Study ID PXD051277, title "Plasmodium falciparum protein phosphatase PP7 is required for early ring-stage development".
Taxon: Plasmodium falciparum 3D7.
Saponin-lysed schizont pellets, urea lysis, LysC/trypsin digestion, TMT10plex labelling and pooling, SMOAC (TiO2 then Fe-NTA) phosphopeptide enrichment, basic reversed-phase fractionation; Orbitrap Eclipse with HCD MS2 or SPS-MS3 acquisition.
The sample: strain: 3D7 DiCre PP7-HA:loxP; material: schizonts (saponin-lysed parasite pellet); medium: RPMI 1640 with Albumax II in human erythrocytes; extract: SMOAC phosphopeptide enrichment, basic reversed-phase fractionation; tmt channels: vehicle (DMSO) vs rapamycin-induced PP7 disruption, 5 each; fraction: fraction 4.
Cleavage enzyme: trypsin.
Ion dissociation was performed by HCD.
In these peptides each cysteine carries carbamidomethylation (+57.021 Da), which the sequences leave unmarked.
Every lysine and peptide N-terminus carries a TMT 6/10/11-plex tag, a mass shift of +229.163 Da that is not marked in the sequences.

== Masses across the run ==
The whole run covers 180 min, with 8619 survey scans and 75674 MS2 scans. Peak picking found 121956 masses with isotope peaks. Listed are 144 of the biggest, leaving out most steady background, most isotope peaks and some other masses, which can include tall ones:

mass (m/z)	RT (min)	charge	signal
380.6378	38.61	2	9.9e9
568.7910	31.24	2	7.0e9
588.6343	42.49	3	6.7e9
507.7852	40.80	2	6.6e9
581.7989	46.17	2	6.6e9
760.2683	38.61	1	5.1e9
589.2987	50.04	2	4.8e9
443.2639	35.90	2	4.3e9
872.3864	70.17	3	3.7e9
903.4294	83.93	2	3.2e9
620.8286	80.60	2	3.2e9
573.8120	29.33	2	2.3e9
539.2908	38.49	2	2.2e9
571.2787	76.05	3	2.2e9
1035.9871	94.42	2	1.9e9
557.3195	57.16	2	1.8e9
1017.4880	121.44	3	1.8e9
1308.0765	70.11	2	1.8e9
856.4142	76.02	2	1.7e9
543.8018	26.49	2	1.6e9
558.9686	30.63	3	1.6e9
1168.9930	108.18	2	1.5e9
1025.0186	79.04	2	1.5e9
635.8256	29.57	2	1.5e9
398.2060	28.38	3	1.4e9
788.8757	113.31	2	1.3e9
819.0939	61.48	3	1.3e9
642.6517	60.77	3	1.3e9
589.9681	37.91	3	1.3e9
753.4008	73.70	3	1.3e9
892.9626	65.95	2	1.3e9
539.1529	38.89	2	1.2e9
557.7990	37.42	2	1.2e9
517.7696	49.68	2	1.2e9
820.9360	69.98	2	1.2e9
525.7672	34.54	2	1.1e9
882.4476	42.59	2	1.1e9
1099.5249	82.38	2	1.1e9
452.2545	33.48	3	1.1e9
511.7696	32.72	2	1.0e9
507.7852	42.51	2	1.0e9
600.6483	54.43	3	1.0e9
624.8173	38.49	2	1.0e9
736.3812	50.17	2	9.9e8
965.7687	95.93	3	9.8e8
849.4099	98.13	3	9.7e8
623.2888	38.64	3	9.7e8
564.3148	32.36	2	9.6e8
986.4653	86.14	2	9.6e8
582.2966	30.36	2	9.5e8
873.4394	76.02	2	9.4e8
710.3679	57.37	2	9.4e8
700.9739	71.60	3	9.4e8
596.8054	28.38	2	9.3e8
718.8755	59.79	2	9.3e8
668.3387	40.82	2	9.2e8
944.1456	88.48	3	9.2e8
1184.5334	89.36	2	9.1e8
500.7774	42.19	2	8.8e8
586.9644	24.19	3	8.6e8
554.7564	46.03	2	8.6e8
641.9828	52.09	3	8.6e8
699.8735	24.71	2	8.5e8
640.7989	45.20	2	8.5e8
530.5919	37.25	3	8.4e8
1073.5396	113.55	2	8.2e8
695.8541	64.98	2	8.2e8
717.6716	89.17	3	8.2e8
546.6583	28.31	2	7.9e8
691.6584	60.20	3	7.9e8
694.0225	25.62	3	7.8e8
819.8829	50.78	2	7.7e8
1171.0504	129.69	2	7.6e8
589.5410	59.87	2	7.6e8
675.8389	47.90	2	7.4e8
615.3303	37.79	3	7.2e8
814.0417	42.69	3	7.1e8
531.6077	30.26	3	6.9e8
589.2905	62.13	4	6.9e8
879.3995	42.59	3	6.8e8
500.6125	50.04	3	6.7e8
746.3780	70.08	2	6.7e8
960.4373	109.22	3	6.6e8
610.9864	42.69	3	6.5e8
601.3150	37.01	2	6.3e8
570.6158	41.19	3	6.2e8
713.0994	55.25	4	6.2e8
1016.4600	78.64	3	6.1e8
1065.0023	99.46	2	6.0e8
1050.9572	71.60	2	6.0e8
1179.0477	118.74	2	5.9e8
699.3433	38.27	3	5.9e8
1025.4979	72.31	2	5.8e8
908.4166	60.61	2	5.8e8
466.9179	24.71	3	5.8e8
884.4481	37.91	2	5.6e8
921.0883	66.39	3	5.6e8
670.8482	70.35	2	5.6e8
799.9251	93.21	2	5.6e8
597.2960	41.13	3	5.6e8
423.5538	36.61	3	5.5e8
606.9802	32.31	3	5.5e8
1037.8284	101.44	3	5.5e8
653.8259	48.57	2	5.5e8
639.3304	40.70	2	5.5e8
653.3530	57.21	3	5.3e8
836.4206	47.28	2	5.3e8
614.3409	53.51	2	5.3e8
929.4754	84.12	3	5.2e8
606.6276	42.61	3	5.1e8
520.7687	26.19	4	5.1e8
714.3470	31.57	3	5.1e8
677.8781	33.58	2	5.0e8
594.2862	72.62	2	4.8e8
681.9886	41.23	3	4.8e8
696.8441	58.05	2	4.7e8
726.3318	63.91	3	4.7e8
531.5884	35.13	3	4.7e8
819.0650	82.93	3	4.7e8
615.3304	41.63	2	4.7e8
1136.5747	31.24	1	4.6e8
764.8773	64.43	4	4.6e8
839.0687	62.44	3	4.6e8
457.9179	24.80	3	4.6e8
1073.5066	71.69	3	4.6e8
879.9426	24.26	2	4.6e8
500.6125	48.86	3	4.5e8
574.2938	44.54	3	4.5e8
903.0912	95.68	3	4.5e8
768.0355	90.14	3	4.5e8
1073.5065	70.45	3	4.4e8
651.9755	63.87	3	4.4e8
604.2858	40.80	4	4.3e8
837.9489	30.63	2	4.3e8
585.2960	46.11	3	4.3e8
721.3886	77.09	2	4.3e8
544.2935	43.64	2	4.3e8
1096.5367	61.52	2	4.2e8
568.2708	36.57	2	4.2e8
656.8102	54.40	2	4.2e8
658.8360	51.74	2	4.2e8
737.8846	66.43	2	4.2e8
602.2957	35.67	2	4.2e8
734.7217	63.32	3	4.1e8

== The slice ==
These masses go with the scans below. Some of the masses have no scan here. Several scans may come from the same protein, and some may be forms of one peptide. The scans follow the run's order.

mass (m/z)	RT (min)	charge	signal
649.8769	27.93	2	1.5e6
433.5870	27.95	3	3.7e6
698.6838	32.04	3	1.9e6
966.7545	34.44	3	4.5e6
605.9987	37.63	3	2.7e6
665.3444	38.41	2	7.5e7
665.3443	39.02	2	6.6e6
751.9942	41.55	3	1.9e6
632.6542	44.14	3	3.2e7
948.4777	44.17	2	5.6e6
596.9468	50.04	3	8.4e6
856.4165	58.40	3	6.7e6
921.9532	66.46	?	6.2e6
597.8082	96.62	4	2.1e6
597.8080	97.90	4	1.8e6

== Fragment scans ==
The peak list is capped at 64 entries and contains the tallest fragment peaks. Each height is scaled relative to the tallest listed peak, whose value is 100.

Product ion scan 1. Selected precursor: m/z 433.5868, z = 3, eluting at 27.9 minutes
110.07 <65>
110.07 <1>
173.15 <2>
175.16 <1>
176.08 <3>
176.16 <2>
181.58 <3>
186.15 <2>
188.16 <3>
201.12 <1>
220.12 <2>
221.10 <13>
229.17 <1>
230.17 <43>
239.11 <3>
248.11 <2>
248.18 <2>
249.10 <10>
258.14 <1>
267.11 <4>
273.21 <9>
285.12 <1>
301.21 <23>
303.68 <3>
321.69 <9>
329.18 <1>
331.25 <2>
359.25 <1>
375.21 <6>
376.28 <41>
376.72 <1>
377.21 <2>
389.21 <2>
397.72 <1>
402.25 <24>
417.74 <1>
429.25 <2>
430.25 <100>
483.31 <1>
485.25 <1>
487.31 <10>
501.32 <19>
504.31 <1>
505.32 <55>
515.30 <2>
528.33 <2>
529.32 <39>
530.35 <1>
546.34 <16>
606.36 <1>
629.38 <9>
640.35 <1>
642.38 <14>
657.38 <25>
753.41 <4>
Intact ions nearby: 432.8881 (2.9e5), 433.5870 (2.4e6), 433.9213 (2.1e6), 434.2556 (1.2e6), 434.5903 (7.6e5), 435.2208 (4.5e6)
Peak assignments: 110.07: immonium H, 230.17: whole tag, 239.11: int HE-CO, 249.10: int HE-H2O, 267.11: int HE, 273.21: a1, 301.21: b1, 321.69: y3²⁺, 359.25: y1-NH3, 376.28: y1, 376.72: y4-H2O²⁺, 377.21: y4-NH3²⁺, 389.21: b5-NH3²⁺, 397.72: b5²⁺, 402.25: a2, 430.25: b2, 487.31: y2-H2O, 501.32: a3, 505.32: y2, 529.32: b3, 629.38: a4, 640.35: b4-NH3, 642.38: y3, 657.38: b4, 753.41: y4-NH3
Leading candidate: AEVQHEK, 99%

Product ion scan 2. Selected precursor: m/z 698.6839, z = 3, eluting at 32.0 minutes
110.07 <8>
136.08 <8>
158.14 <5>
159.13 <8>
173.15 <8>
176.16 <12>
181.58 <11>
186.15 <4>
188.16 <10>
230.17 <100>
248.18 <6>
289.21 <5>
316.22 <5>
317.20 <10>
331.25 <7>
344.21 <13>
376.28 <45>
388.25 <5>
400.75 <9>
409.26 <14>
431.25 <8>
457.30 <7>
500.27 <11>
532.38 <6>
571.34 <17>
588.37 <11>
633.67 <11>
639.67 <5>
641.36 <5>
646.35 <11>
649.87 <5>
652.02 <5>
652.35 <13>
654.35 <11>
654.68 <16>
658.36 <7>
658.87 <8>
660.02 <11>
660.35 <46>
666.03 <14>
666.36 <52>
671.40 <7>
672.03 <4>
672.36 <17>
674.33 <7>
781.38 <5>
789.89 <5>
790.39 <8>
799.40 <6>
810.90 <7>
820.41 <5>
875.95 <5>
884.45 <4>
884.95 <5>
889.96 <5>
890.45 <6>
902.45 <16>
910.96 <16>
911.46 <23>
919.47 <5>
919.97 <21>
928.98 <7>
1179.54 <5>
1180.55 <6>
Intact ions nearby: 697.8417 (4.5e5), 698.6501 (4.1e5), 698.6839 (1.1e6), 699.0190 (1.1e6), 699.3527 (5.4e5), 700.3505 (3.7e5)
Peak assignments: 136.08: immonium Y, 230.17: whole tag, 289.21: a1, 317.20: b1, 376.28: y1, 400.75: y4-NH3²⁺, 409.26: y4²⁺, 431.25: b2, 500.27: b3-H3PO4, 532.38: y2, 666.03: prec-H3PO4³⁺, 674.33: b5-H3PO4, 810.90: b12-H3PO4²⁺, 1179.54: b9-H3PO4, 1180.55: b9-H3PO4 isotope
Leading candidate: SNS[+79.9663]SSIYNDRERK, 65% / SNSS[+79.9663]SIYNDRERK, 20% / SNSSS[+79.9663]IYNDRERK, 15%
Same sequence; the site is what is uncertain.

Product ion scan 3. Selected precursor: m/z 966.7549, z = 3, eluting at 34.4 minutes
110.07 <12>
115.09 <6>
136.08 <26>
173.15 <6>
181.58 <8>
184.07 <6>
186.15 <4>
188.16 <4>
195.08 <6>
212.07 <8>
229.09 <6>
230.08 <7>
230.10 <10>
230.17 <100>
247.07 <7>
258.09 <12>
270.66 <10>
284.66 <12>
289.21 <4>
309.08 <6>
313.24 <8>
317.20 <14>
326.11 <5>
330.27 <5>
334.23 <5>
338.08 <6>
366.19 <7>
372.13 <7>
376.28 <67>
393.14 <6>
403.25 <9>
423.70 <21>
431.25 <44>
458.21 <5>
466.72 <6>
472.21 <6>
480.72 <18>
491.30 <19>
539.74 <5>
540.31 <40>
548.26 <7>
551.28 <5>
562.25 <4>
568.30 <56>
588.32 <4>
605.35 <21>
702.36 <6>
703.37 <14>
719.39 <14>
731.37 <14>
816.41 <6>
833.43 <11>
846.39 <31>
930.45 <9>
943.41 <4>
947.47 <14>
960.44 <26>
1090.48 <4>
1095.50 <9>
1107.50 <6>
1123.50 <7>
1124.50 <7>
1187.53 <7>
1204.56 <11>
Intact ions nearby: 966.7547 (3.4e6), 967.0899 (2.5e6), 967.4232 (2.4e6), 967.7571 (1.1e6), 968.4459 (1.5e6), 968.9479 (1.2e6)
Peak assignments: 110.07: immonium H, 136.08: immonium Y, 229.09: int NN, 230.08: int DN, 230.10: int PC-CO, 230.17: whole tag, 258.09: int PC, 284.66: b3²⁺, 289.21: a1, 317.20: b1, 366.19: b4²⁺, 372.13: int NPC, 376.28: y1, 393.14: int YDN, 403.25: a2, 423.70: b5²⁺, 431.25: b2, 472.21: b6-NH3²⁺, 480.72: b6²⁺, 491.30: y2, 540.31: a3, 551.28: b3-NH3, 562.25: b7²⁺, 568.30: b3, 588.32: y3-NH3, 605.35: y3, 702.36: y4-NH3, 703.37: a4, 719.39: y4, 731.37: b4, 816.41: y5-NH3, 833.43: y5, 846.39: b5, 930.45: y6-NH3, 943.41: b6-NH3, 947.47: y6, 960.44: b6, 1090.48: y7-NH3, 1095.50: a7, 1107.50: y7, 1123.50: b7, 1124.50: b7 isotope, 1187.53: y8-NH3, 1204.56: y8
Leading candidate: SNHYDNYGGDNNNPCNNNNDK, 99%

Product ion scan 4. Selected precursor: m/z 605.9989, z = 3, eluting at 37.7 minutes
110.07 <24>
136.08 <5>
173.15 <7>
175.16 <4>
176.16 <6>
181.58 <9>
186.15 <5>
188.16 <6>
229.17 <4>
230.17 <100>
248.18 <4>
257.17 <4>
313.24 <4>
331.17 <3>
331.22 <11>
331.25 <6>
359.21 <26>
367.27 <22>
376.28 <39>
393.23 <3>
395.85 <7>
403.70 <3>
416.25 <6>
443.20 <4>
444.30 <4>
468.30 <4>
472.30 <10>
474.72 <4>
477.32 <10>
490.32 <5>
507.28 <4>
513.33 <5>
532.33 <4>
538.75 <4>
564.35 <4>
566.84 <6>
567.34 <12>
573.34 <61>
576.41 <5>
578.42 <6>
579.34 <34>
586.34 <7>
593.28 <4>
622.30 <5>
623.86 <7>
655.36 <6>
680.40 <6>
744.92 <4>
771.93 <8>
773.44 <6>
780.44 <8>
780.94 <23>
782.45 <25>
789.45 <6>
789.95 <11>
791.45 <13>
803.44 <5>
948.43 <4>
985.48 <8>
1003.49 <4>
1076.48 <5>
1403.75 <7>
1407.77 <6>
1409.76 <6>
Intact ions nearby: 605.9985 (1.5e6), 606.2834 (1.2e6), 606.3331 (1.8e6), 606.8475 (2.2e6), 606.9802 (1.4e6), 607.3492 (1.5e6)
Peak assignments: 230.17: whole tag, 331.22: a1, 359.21: b1, 367.27: y2²⁺, 376.28: y1, 444.30: a2, 468.30: y4²⁺, 472.30: b2, 532.33: y5²⁺, 566.84: y6-H3PO4²⁺, 573.34: prec-H3PO4³⁺, 586.34: b3, 623.86: y7-H3PO4²⁺, 655.36: b4-H3PO4, 680.40: y8-H3PO4²⁺, 985.48: b7-H3PO4
Leading candidate: EINS[+79.9663]QSDKK, 98%

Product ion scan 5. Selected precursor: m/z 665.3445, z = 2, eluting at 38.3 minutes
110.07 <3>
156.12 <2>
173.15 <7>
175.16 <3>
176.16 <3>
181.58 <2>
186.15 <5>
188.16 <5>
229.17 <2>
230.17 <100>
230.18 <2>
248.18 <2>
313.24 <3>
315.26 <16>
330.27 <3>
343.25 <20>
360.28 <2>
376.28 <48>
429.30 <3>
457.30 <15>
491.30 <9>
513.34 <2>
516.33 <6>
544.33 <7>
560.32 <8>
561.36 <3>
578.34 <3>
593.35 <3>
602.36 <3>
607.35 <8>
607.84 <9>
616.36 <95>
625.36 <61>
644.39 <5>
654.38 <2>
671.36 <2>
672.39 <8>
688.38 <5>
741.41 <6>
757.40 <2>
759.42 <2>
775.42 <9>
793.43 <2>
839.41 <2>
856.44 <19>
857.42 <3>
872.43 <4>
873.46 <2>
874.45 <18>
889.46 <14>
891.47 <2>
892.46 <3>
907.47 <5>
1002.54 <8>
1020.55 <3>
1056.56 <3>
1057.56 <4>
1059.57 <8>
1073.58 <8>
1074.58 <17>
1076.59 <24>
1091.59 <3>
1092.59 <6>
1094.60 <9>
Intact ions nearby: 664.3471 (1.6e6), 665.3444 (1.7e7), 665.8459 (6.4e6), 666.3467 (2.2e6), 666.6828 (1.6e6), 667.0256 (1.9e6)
Peak assignments: 230.17: whole tag, 315.26: a1, 343.25: b1, 376.28: y1, 429.30: a2, 457.30: b2, 491.30: y2, 516.33: a3, 544.33: b3, 560.32: y3-H3PO4, 616.36: prec-H3PO4²⁺, 644.39: a4, 654.38: b4-H2O, 672.39: b4, 688.38: y4-H3PO4, 741.41: b5-H3PO4, 775.42: y5-H3PO4, 856.44: b6-H3PO4, 889.46: y6-H3PO4
Leading candidate: LNSQS[+79.9663]DK, 50% / INSQS[+79.9663]DK, 50%
The sequence fits with Ile and with Leu.

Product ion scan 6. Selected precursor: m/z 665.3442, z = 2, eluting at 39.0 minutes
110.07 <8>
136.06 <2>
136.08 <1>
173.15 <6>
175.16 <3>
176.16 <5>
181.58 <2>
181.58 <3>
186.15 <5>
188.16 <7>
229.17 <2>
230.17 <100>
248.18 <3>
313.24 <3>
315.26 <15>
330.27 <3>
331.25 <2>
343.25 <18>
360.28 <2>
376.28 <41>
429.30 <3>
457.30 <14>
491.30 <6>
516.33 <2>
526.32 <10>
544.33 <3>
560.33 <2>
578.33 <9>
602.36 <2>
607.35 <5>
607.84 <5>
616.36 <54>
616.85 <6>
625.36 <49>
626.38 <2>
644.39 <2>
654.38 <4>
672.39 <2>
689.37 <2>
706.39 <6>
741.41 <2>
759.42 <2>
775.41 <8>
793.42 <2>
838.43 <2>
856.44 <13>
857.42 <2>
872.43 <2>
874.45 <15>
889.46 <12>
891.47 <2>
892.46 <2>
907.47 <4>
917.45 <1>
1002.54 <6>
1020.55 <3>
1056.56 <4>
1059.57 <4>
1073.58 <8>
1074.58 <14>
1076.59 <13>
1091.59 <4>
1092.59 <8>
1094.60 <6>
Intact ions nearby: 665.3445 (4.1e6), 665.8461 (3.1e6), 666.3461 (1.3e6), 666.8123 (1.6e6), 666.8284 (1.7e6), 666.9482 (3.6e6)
Peak assignments: 230.17: whole tag, 315.26: a1, 343.25: b1, 376.28: y1, 429.30: a2, 457.30: b2, 491.30: y2, 526.32: b3-H3PO4, 560.33: y3-H2O, 578.33: y3, 616.36: prec-H3PO4²⁺, 654.38: b4-H3PO4, 689.37: y4-NH3, 706.39: y4, 741.41: b5-H3PO4, 775.41: y5-H3PO4, 856.44: b6-H3PO4, 889.46: y6-H3PO4
Leading candidate: LNS[+79.9663]QSDK, 95%

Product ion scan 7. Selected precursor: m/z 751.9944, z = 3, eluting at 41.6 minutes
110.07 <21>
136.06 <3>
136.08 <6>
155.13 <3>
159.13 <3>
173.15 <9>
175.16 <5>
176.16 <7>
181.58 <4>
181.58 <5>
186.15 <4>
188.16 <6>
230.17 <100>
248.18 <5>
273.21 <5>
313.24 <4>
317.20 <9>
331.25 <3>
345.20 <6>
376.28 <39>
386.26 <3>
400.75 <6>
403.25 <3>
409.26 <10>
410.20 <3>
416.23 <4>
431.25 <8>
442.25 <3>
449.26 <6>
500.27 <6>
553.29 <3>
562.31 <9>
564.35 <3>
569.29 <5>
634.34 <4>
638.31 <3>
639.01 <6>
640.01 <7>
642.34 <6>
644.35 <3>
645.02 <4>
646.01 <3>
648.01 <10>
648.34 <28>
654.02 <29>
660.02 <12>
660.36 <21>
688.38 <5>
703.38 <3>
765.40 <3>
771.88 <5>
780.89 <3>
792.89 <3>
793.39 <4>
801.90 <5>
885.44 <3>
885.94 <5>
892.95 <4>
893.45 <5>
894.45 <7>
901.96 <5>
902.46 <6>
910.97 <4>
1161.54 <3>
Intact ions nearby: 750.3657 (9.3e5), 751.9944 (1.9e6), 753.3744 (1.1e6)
Peak assignments: 136.08: immonium Y, 230.17: whole tag, 317.20: b1, 376.28: y1, 400.75: y4-NH3²⁺, 403.25: a2, 409.26: y4²⁺, 431.25: b2, 500.27: b3-H3PO4
Leading candidate: SNS[+79.9663]S[+79.9663]SIY[+79.9663]NDRERK, 15% / SNS[+79.9663]SS[+79.9663]IY[+79.9663]NDRERK, 15% / SNS[+79.9663]S[+79.9663]S[+79.9663]IYNDRERK, 10% / something else, 60%
Same sequence; the site is what is uncertain.

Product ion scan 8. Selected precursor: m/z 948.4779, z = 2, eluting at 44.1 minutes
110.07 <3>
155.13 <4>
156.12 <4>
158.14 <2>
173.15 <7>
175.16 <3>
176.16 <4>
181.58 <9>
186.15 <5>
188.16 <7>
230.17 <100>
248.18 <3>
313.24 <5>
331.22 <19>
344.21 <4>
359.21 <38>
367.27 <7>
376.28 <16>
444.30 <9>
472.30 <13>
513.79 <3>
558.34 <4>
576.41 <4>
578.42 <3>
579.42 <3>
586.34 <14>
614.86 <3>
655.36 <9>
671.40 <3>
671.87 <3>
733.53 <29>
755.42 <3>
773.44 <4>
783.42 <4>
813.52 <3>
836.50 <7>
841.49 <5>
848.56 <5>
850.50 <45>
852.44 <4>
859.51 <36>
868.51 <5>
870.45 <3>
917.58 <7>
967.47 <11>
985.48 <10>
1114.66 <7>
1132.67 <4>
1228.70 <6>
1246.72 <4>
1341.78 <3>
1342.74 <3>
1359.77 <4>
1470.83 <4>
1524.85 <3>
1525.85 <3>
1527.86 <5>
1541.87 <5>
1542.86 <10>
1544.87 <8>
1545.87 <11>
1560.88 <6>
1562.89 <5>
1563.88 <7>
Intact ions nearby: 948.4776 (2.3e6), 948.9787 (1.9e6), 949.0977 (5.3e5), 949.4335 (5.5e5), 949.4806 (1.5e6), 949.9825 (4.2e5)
Against scan 4, the neutral mass is about 79.97 Da heavier. Shared peaks include scan 4's b1, b2, b3 and y1.
Peak assignments: 230.17: whole tag, 331.22: a1, 359.21: b1, 376.28: y1, 444.30: a2, 472.30: b2, 558.34: a3, 586.34: b3, 655.36: b4-H3PO4, 733.53: y2, 783.42: b5-H3PO4, 848.56: y3, 917.58: y4-H3PO4
Leading candidate: EINS[+79.9663]QS[+79.9663]DKK, 99%

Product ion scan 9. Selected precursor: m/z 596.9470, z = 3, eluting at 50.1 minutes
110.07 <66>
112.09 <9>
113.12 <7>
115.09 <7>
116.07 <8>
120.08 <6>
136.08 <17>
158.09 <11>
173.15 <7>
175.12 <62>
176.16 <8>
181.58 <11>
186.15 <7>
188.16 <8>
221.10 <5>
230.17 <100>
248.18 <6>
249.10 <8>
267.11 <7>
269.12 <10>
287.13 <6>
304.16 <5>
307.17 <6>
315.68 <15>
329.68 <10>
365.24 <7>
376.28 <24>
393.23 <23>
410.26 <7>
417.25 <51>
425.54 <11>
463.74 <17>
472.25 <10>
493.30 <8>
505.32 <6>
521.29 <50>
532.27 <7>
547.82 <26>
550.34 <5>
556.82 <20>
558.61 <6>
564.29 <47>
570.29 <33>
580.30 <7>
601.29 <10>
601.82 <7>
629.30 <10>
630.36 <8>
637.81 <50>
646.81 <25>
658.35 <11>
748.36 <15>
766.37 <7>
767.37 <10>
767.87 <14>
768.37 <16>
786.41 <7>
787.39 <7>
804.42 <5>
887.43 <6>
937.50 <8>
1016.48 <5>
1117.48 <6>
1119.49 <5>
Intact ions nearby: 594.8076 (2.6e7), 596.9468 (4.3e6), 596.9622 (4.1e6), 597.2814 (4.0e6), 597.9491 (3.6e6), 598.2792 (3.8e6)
Peak assignments: 110.07: immonium H, 112.09: immonium R-NH3, 120.08: immonium F, 136.08: immonium Y, 158.09: y1-NH3, 175.12: y1, 230.17: whole tag, 249.10: int HE-H2O, 267.11: int HE, 287.13: y2-NH3, 304.16: y2, 329.68: b3²⁺, 365.24: a1, 393.23: b1, 417.25: y3, 463.74: b5-NH3²⁺, 472.25: b5²⁺, 493.30: a2, 521.29: b2, 532.27: y4, 564.29: prec-H3PO4³⁺, 580.30: b7-H3PO4²⁺, 601.29: y5-H3PO4, 630.36: a3, 637.81: b8-H3PO4²⁺, 658.35: b3, 748.36: y6-H3PO4, 787.39: b4
Leading candidate: YQHERFS[+79.9663]DIER, 99%

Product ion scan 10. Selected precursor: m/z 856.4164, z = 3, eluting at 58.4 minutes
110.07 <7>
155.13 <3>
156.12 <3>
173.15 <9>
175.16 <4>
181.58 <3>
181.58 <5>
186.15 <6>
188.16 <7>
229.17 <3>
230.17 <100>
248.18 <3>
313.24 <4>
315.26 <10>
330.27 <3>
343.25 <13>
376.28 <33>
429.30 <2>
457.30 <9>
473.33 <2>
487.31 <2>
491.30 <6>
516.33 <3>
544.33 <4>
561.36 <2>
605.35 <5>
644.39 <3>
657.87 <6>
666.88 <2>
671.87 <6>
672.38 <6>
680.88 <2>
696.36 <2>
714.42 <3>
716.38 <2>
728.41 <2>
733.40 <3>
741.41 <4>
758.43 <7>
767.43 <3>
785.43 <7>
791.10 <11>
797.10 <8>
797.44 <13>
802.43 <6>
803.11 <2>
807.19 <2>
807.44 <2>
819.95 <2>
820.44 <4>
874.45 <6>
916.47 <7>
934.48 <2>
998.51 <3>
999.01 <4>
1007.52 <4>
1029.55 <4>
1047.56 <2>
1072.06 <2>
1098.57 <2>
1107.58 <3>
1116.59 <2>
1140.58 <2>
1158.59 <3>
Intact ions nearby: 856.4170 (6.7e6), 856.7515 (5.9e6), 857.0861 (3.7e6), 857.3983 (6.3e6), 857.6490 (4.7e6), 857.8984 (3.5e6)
Against scan 6, this peptide measures about 1237.55 Da heavier. Recurring here: scan 6's b1, b2, y1 and y2.
Peak assignments: 230.17: whole tag, 315.26: a1, 343.25: b1, 376.28: y1, 429.30: a2, 457.30: b2, 491.30: y2, 516.33: a3, 544.33: b3, 605.35: y3, 644.39: a4, 671.87: b8-H3PO4²⁺, 672.38: b4, 716.38: y4-NH3, 728.41: b9-H3PO4²⁺, 733.40: y4, 741.41: b5-H3PO4, 758.43: y9-H3PO4²⁺, 785.43: b10-H3PO4²⁺, 802.43: y5-H3PO4, 916.47: y6-H3PO4, 1029.55: y7-H3PO4, 1158.59: y8-H3PO4
Leading candidate: LNSQS[+79.9663]DKEINS[+79.9663]QNDK, 99%

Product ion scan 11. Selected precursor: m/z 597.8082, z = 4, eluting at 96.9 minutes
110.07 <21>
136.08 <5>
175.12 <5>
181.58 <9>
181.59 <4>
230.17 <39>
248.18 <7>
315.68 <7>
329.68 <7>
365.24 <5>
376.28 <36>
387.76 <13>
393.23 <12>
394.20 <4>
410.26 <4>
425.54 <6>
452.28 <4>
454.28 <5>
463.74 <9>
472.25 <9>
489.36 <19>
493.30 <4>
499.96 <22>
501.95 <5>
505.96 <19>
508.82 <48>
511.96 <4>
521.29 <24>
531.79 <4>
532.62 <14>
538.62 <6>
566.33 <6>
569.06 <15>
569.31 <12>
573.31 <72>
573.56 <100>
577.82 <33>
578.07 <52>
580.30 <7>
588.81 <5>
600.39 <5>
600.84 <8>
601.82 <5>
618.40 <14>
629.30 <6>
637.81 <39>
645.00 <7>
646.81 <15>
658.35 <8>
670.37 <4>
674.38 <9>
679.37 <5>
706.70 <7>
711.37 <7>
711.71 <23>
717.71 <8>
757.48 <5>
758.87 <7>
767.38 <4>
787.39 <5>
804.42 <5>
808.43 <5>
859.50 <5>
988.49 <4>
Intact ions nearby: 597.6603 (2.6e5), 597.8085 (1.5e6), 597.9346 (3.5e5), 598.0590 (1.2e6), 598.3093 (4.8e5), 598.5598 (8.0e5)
Against scan 9, the neutral mass is about 599.38 Da heavier. Shared peaks include scan 9's b1, b2, b3, b3²⁺, b4 and b5²⁺.
Peak assignments: 110.07: immonium H, 136.08: immonium Y, 230.17: whole tag, 329.68: b3²⁺, 365.24: a1, 376.28: y1, 387.76: y4²⁺, 393.23: b1, 394.20: b4²⁺, 452.28: y5²⁺, 463.74: b5-NH3²⁺, 472.25: b5²⁺, 489.36: y2, 493.30: a2, 508.82: y6²⁺, 521.29: b2, 566.33: y7²⁺, 573.31: prec-H3PO4⁴⁺, 573.56: prec-H3PO4⁴⁺ isotope, 580.30: b7-H3PO4²⁺, 600.39: y3-H2O, 600.84: y8-H3PO4²⁺, 618.40: y3, 637.81: b8-H3PO4²⁺, 658.35: b3, 674.38: y9-H3PO4²⁺, 757.48: y4-NH3, 758.87: b10-H3PO4²⁺, 787.39: b4
Leading candidate: YQHERFS[+79.9663]DIEREIK, 99%

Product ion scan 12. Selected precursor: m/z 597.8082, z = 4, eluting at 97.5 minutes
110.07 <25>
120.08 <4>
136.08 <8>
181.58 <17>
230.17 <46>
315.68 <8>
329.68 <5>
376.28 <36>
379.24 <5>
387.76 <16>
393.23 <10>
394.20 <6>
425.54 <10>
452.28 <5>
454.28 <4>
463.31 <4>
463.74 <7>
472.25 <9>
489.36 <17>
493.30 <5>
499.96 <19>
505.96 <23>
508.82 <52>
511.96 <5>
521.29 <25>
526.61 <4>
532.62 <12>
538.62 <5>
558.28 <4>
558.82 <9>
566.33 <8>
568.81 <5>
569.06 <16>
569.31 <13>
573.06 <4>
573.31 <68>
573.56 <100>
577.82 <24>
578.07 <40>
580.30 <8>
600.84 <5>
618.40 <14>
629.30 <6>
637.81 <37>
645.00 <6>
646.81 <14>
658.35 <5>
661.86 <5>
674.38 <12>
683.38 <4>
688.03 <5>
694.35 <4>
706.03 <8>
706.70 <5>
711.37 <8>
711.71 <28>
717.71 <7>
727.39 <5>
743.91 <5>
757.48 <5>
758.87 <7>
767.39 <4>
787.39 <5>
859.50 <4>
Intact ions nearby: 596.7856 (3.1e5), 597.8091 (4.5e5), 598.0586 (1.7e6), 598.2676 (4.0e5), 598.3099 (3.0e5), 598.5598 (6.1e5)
Same precursor as scan 11. The peaks in common include scan 11's b5²⁺, y1, y2, y3, y4²⁺, y5²⁺, y6²⁺ and y7²⁺.
Peak assignments: 110.07: immonium H, 120.08: immonium F, 136.08: immonium Y, 230.17: whole tag, 329.68: b3²⁺, 376.28: y1, 379.24: y4-NH3²⁺, 387.76: y4²⁺, 393.23: b1, 394.20: b4²⁺, 452.28: y5²⁺, 463.74: b5-NH3²⁺, 472.25: b5²⁺, 489.36: y2, 493.30: a2, 508.82: y6²⁺, 521.29: b2, 566.33: y7²⁺, 573.31: prec-H3PO4⁴⁺, 573.56: prec-H3PO4⁴⁺ isotope, 580.30: b7-H3PO4²⁺, 600.84: y8-H3PO4²⁺, 618.40: y3, 637.81: b8-H3PO4²⁺, 658.35: b3, 674.38: y9-H3PO4²⁺, 694.35: b9-H3PO4²⁺, 757.48: y4-NH3, 758.87: b10-H3PO4²⁺, 787.39: b4
Leading candidate: YQHERFS[+79.9663]DIEREIK, 99%

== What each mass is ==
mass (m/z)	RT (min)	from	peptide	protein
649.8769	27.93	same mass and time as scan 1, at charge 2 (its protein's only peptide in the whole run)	AEVQHEK	Mitochondrial acidic protein MAM33, putative (Q8ILB6) (rests on one peptide)
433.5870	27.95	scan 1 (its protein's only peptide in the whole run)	AEVQHEK	Mitochondrial acidic protein MAM33, putative (Q8ILB6) (rests on one peptide)
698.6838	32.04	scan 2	SNS[+79.9663]SSIYNDRERK (site uncertain)	Pre-mRNA splicing factor, putative (Q8I1Z8)
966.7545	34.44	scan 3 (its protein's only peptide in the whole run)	SNHYDNYGGDNNNPCNNNNDK	1-deoxy-D-xylulose-5-phosphate synthase (Q8IDW0) (rests on one peptide)
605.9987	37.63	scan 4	EINS[+79.9663]QSDKK	Pre-mRNA splicing factor, putative (Q8I1Z8)
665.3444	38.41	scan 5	LNSQS[+79.9663]DK (I or L uncertain)	Pre-mRNA splicing factor, putative (Q8I1Z8)
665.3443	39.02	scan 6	LNS[+79.9663]QSDK	Pre-mRNA splicing factor, putative (Q8I1Z8)
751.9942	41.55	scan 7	SNS[+79.9663]S[+79.9663]SIY[+79.9663]NDRERK (only a guess)	Pre-mRNA splicing factor, putative (Q8I1Z8), if the peptide is right
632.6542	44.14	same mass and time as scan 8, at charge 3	EINS[+79.9663]QS[+79.9663]DKK	Pre-mRNA splicing factor, putative (Q8I1Z8)
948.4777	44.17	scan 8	EINS[+79.9663]QS[+79.9663]DKK	Pre-mRNA splicing factor, putative (Q8I1Z8)
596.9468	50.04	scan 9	YQHERFS[+79.9663]DIER	Pre-mRNA splicing factor, putative (Q8I1Z8)
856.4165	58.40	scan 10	LNSQS[+79.9663]DKEINS[+79.9663]QNDK	Pre-mRNA splicing factor, putative (Q8I1Z8)
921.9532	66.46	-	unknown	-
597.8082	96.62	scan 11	YQHERFS[+79.9663]DIEREIK	Pre-mRNA splicing factor, putative (Q8I1Z8)
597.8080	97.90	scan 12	YQHERFS[+79.9663]DIEREIK	Pre-mRNA splicing factor, putative (Q8I1Z8)

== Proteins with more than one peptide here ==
- Scans 2, 4, 5, 6, 8, 9, 10, 11 and 12: 6 peptides of Pre-mRNA splicing factor, putative (PF3D7_0403200, Q8I1Z8). These scans cover residues 243-256, 358-370, 496-504 and 521-535 of its 560 residues. Scan 7 may belong here too.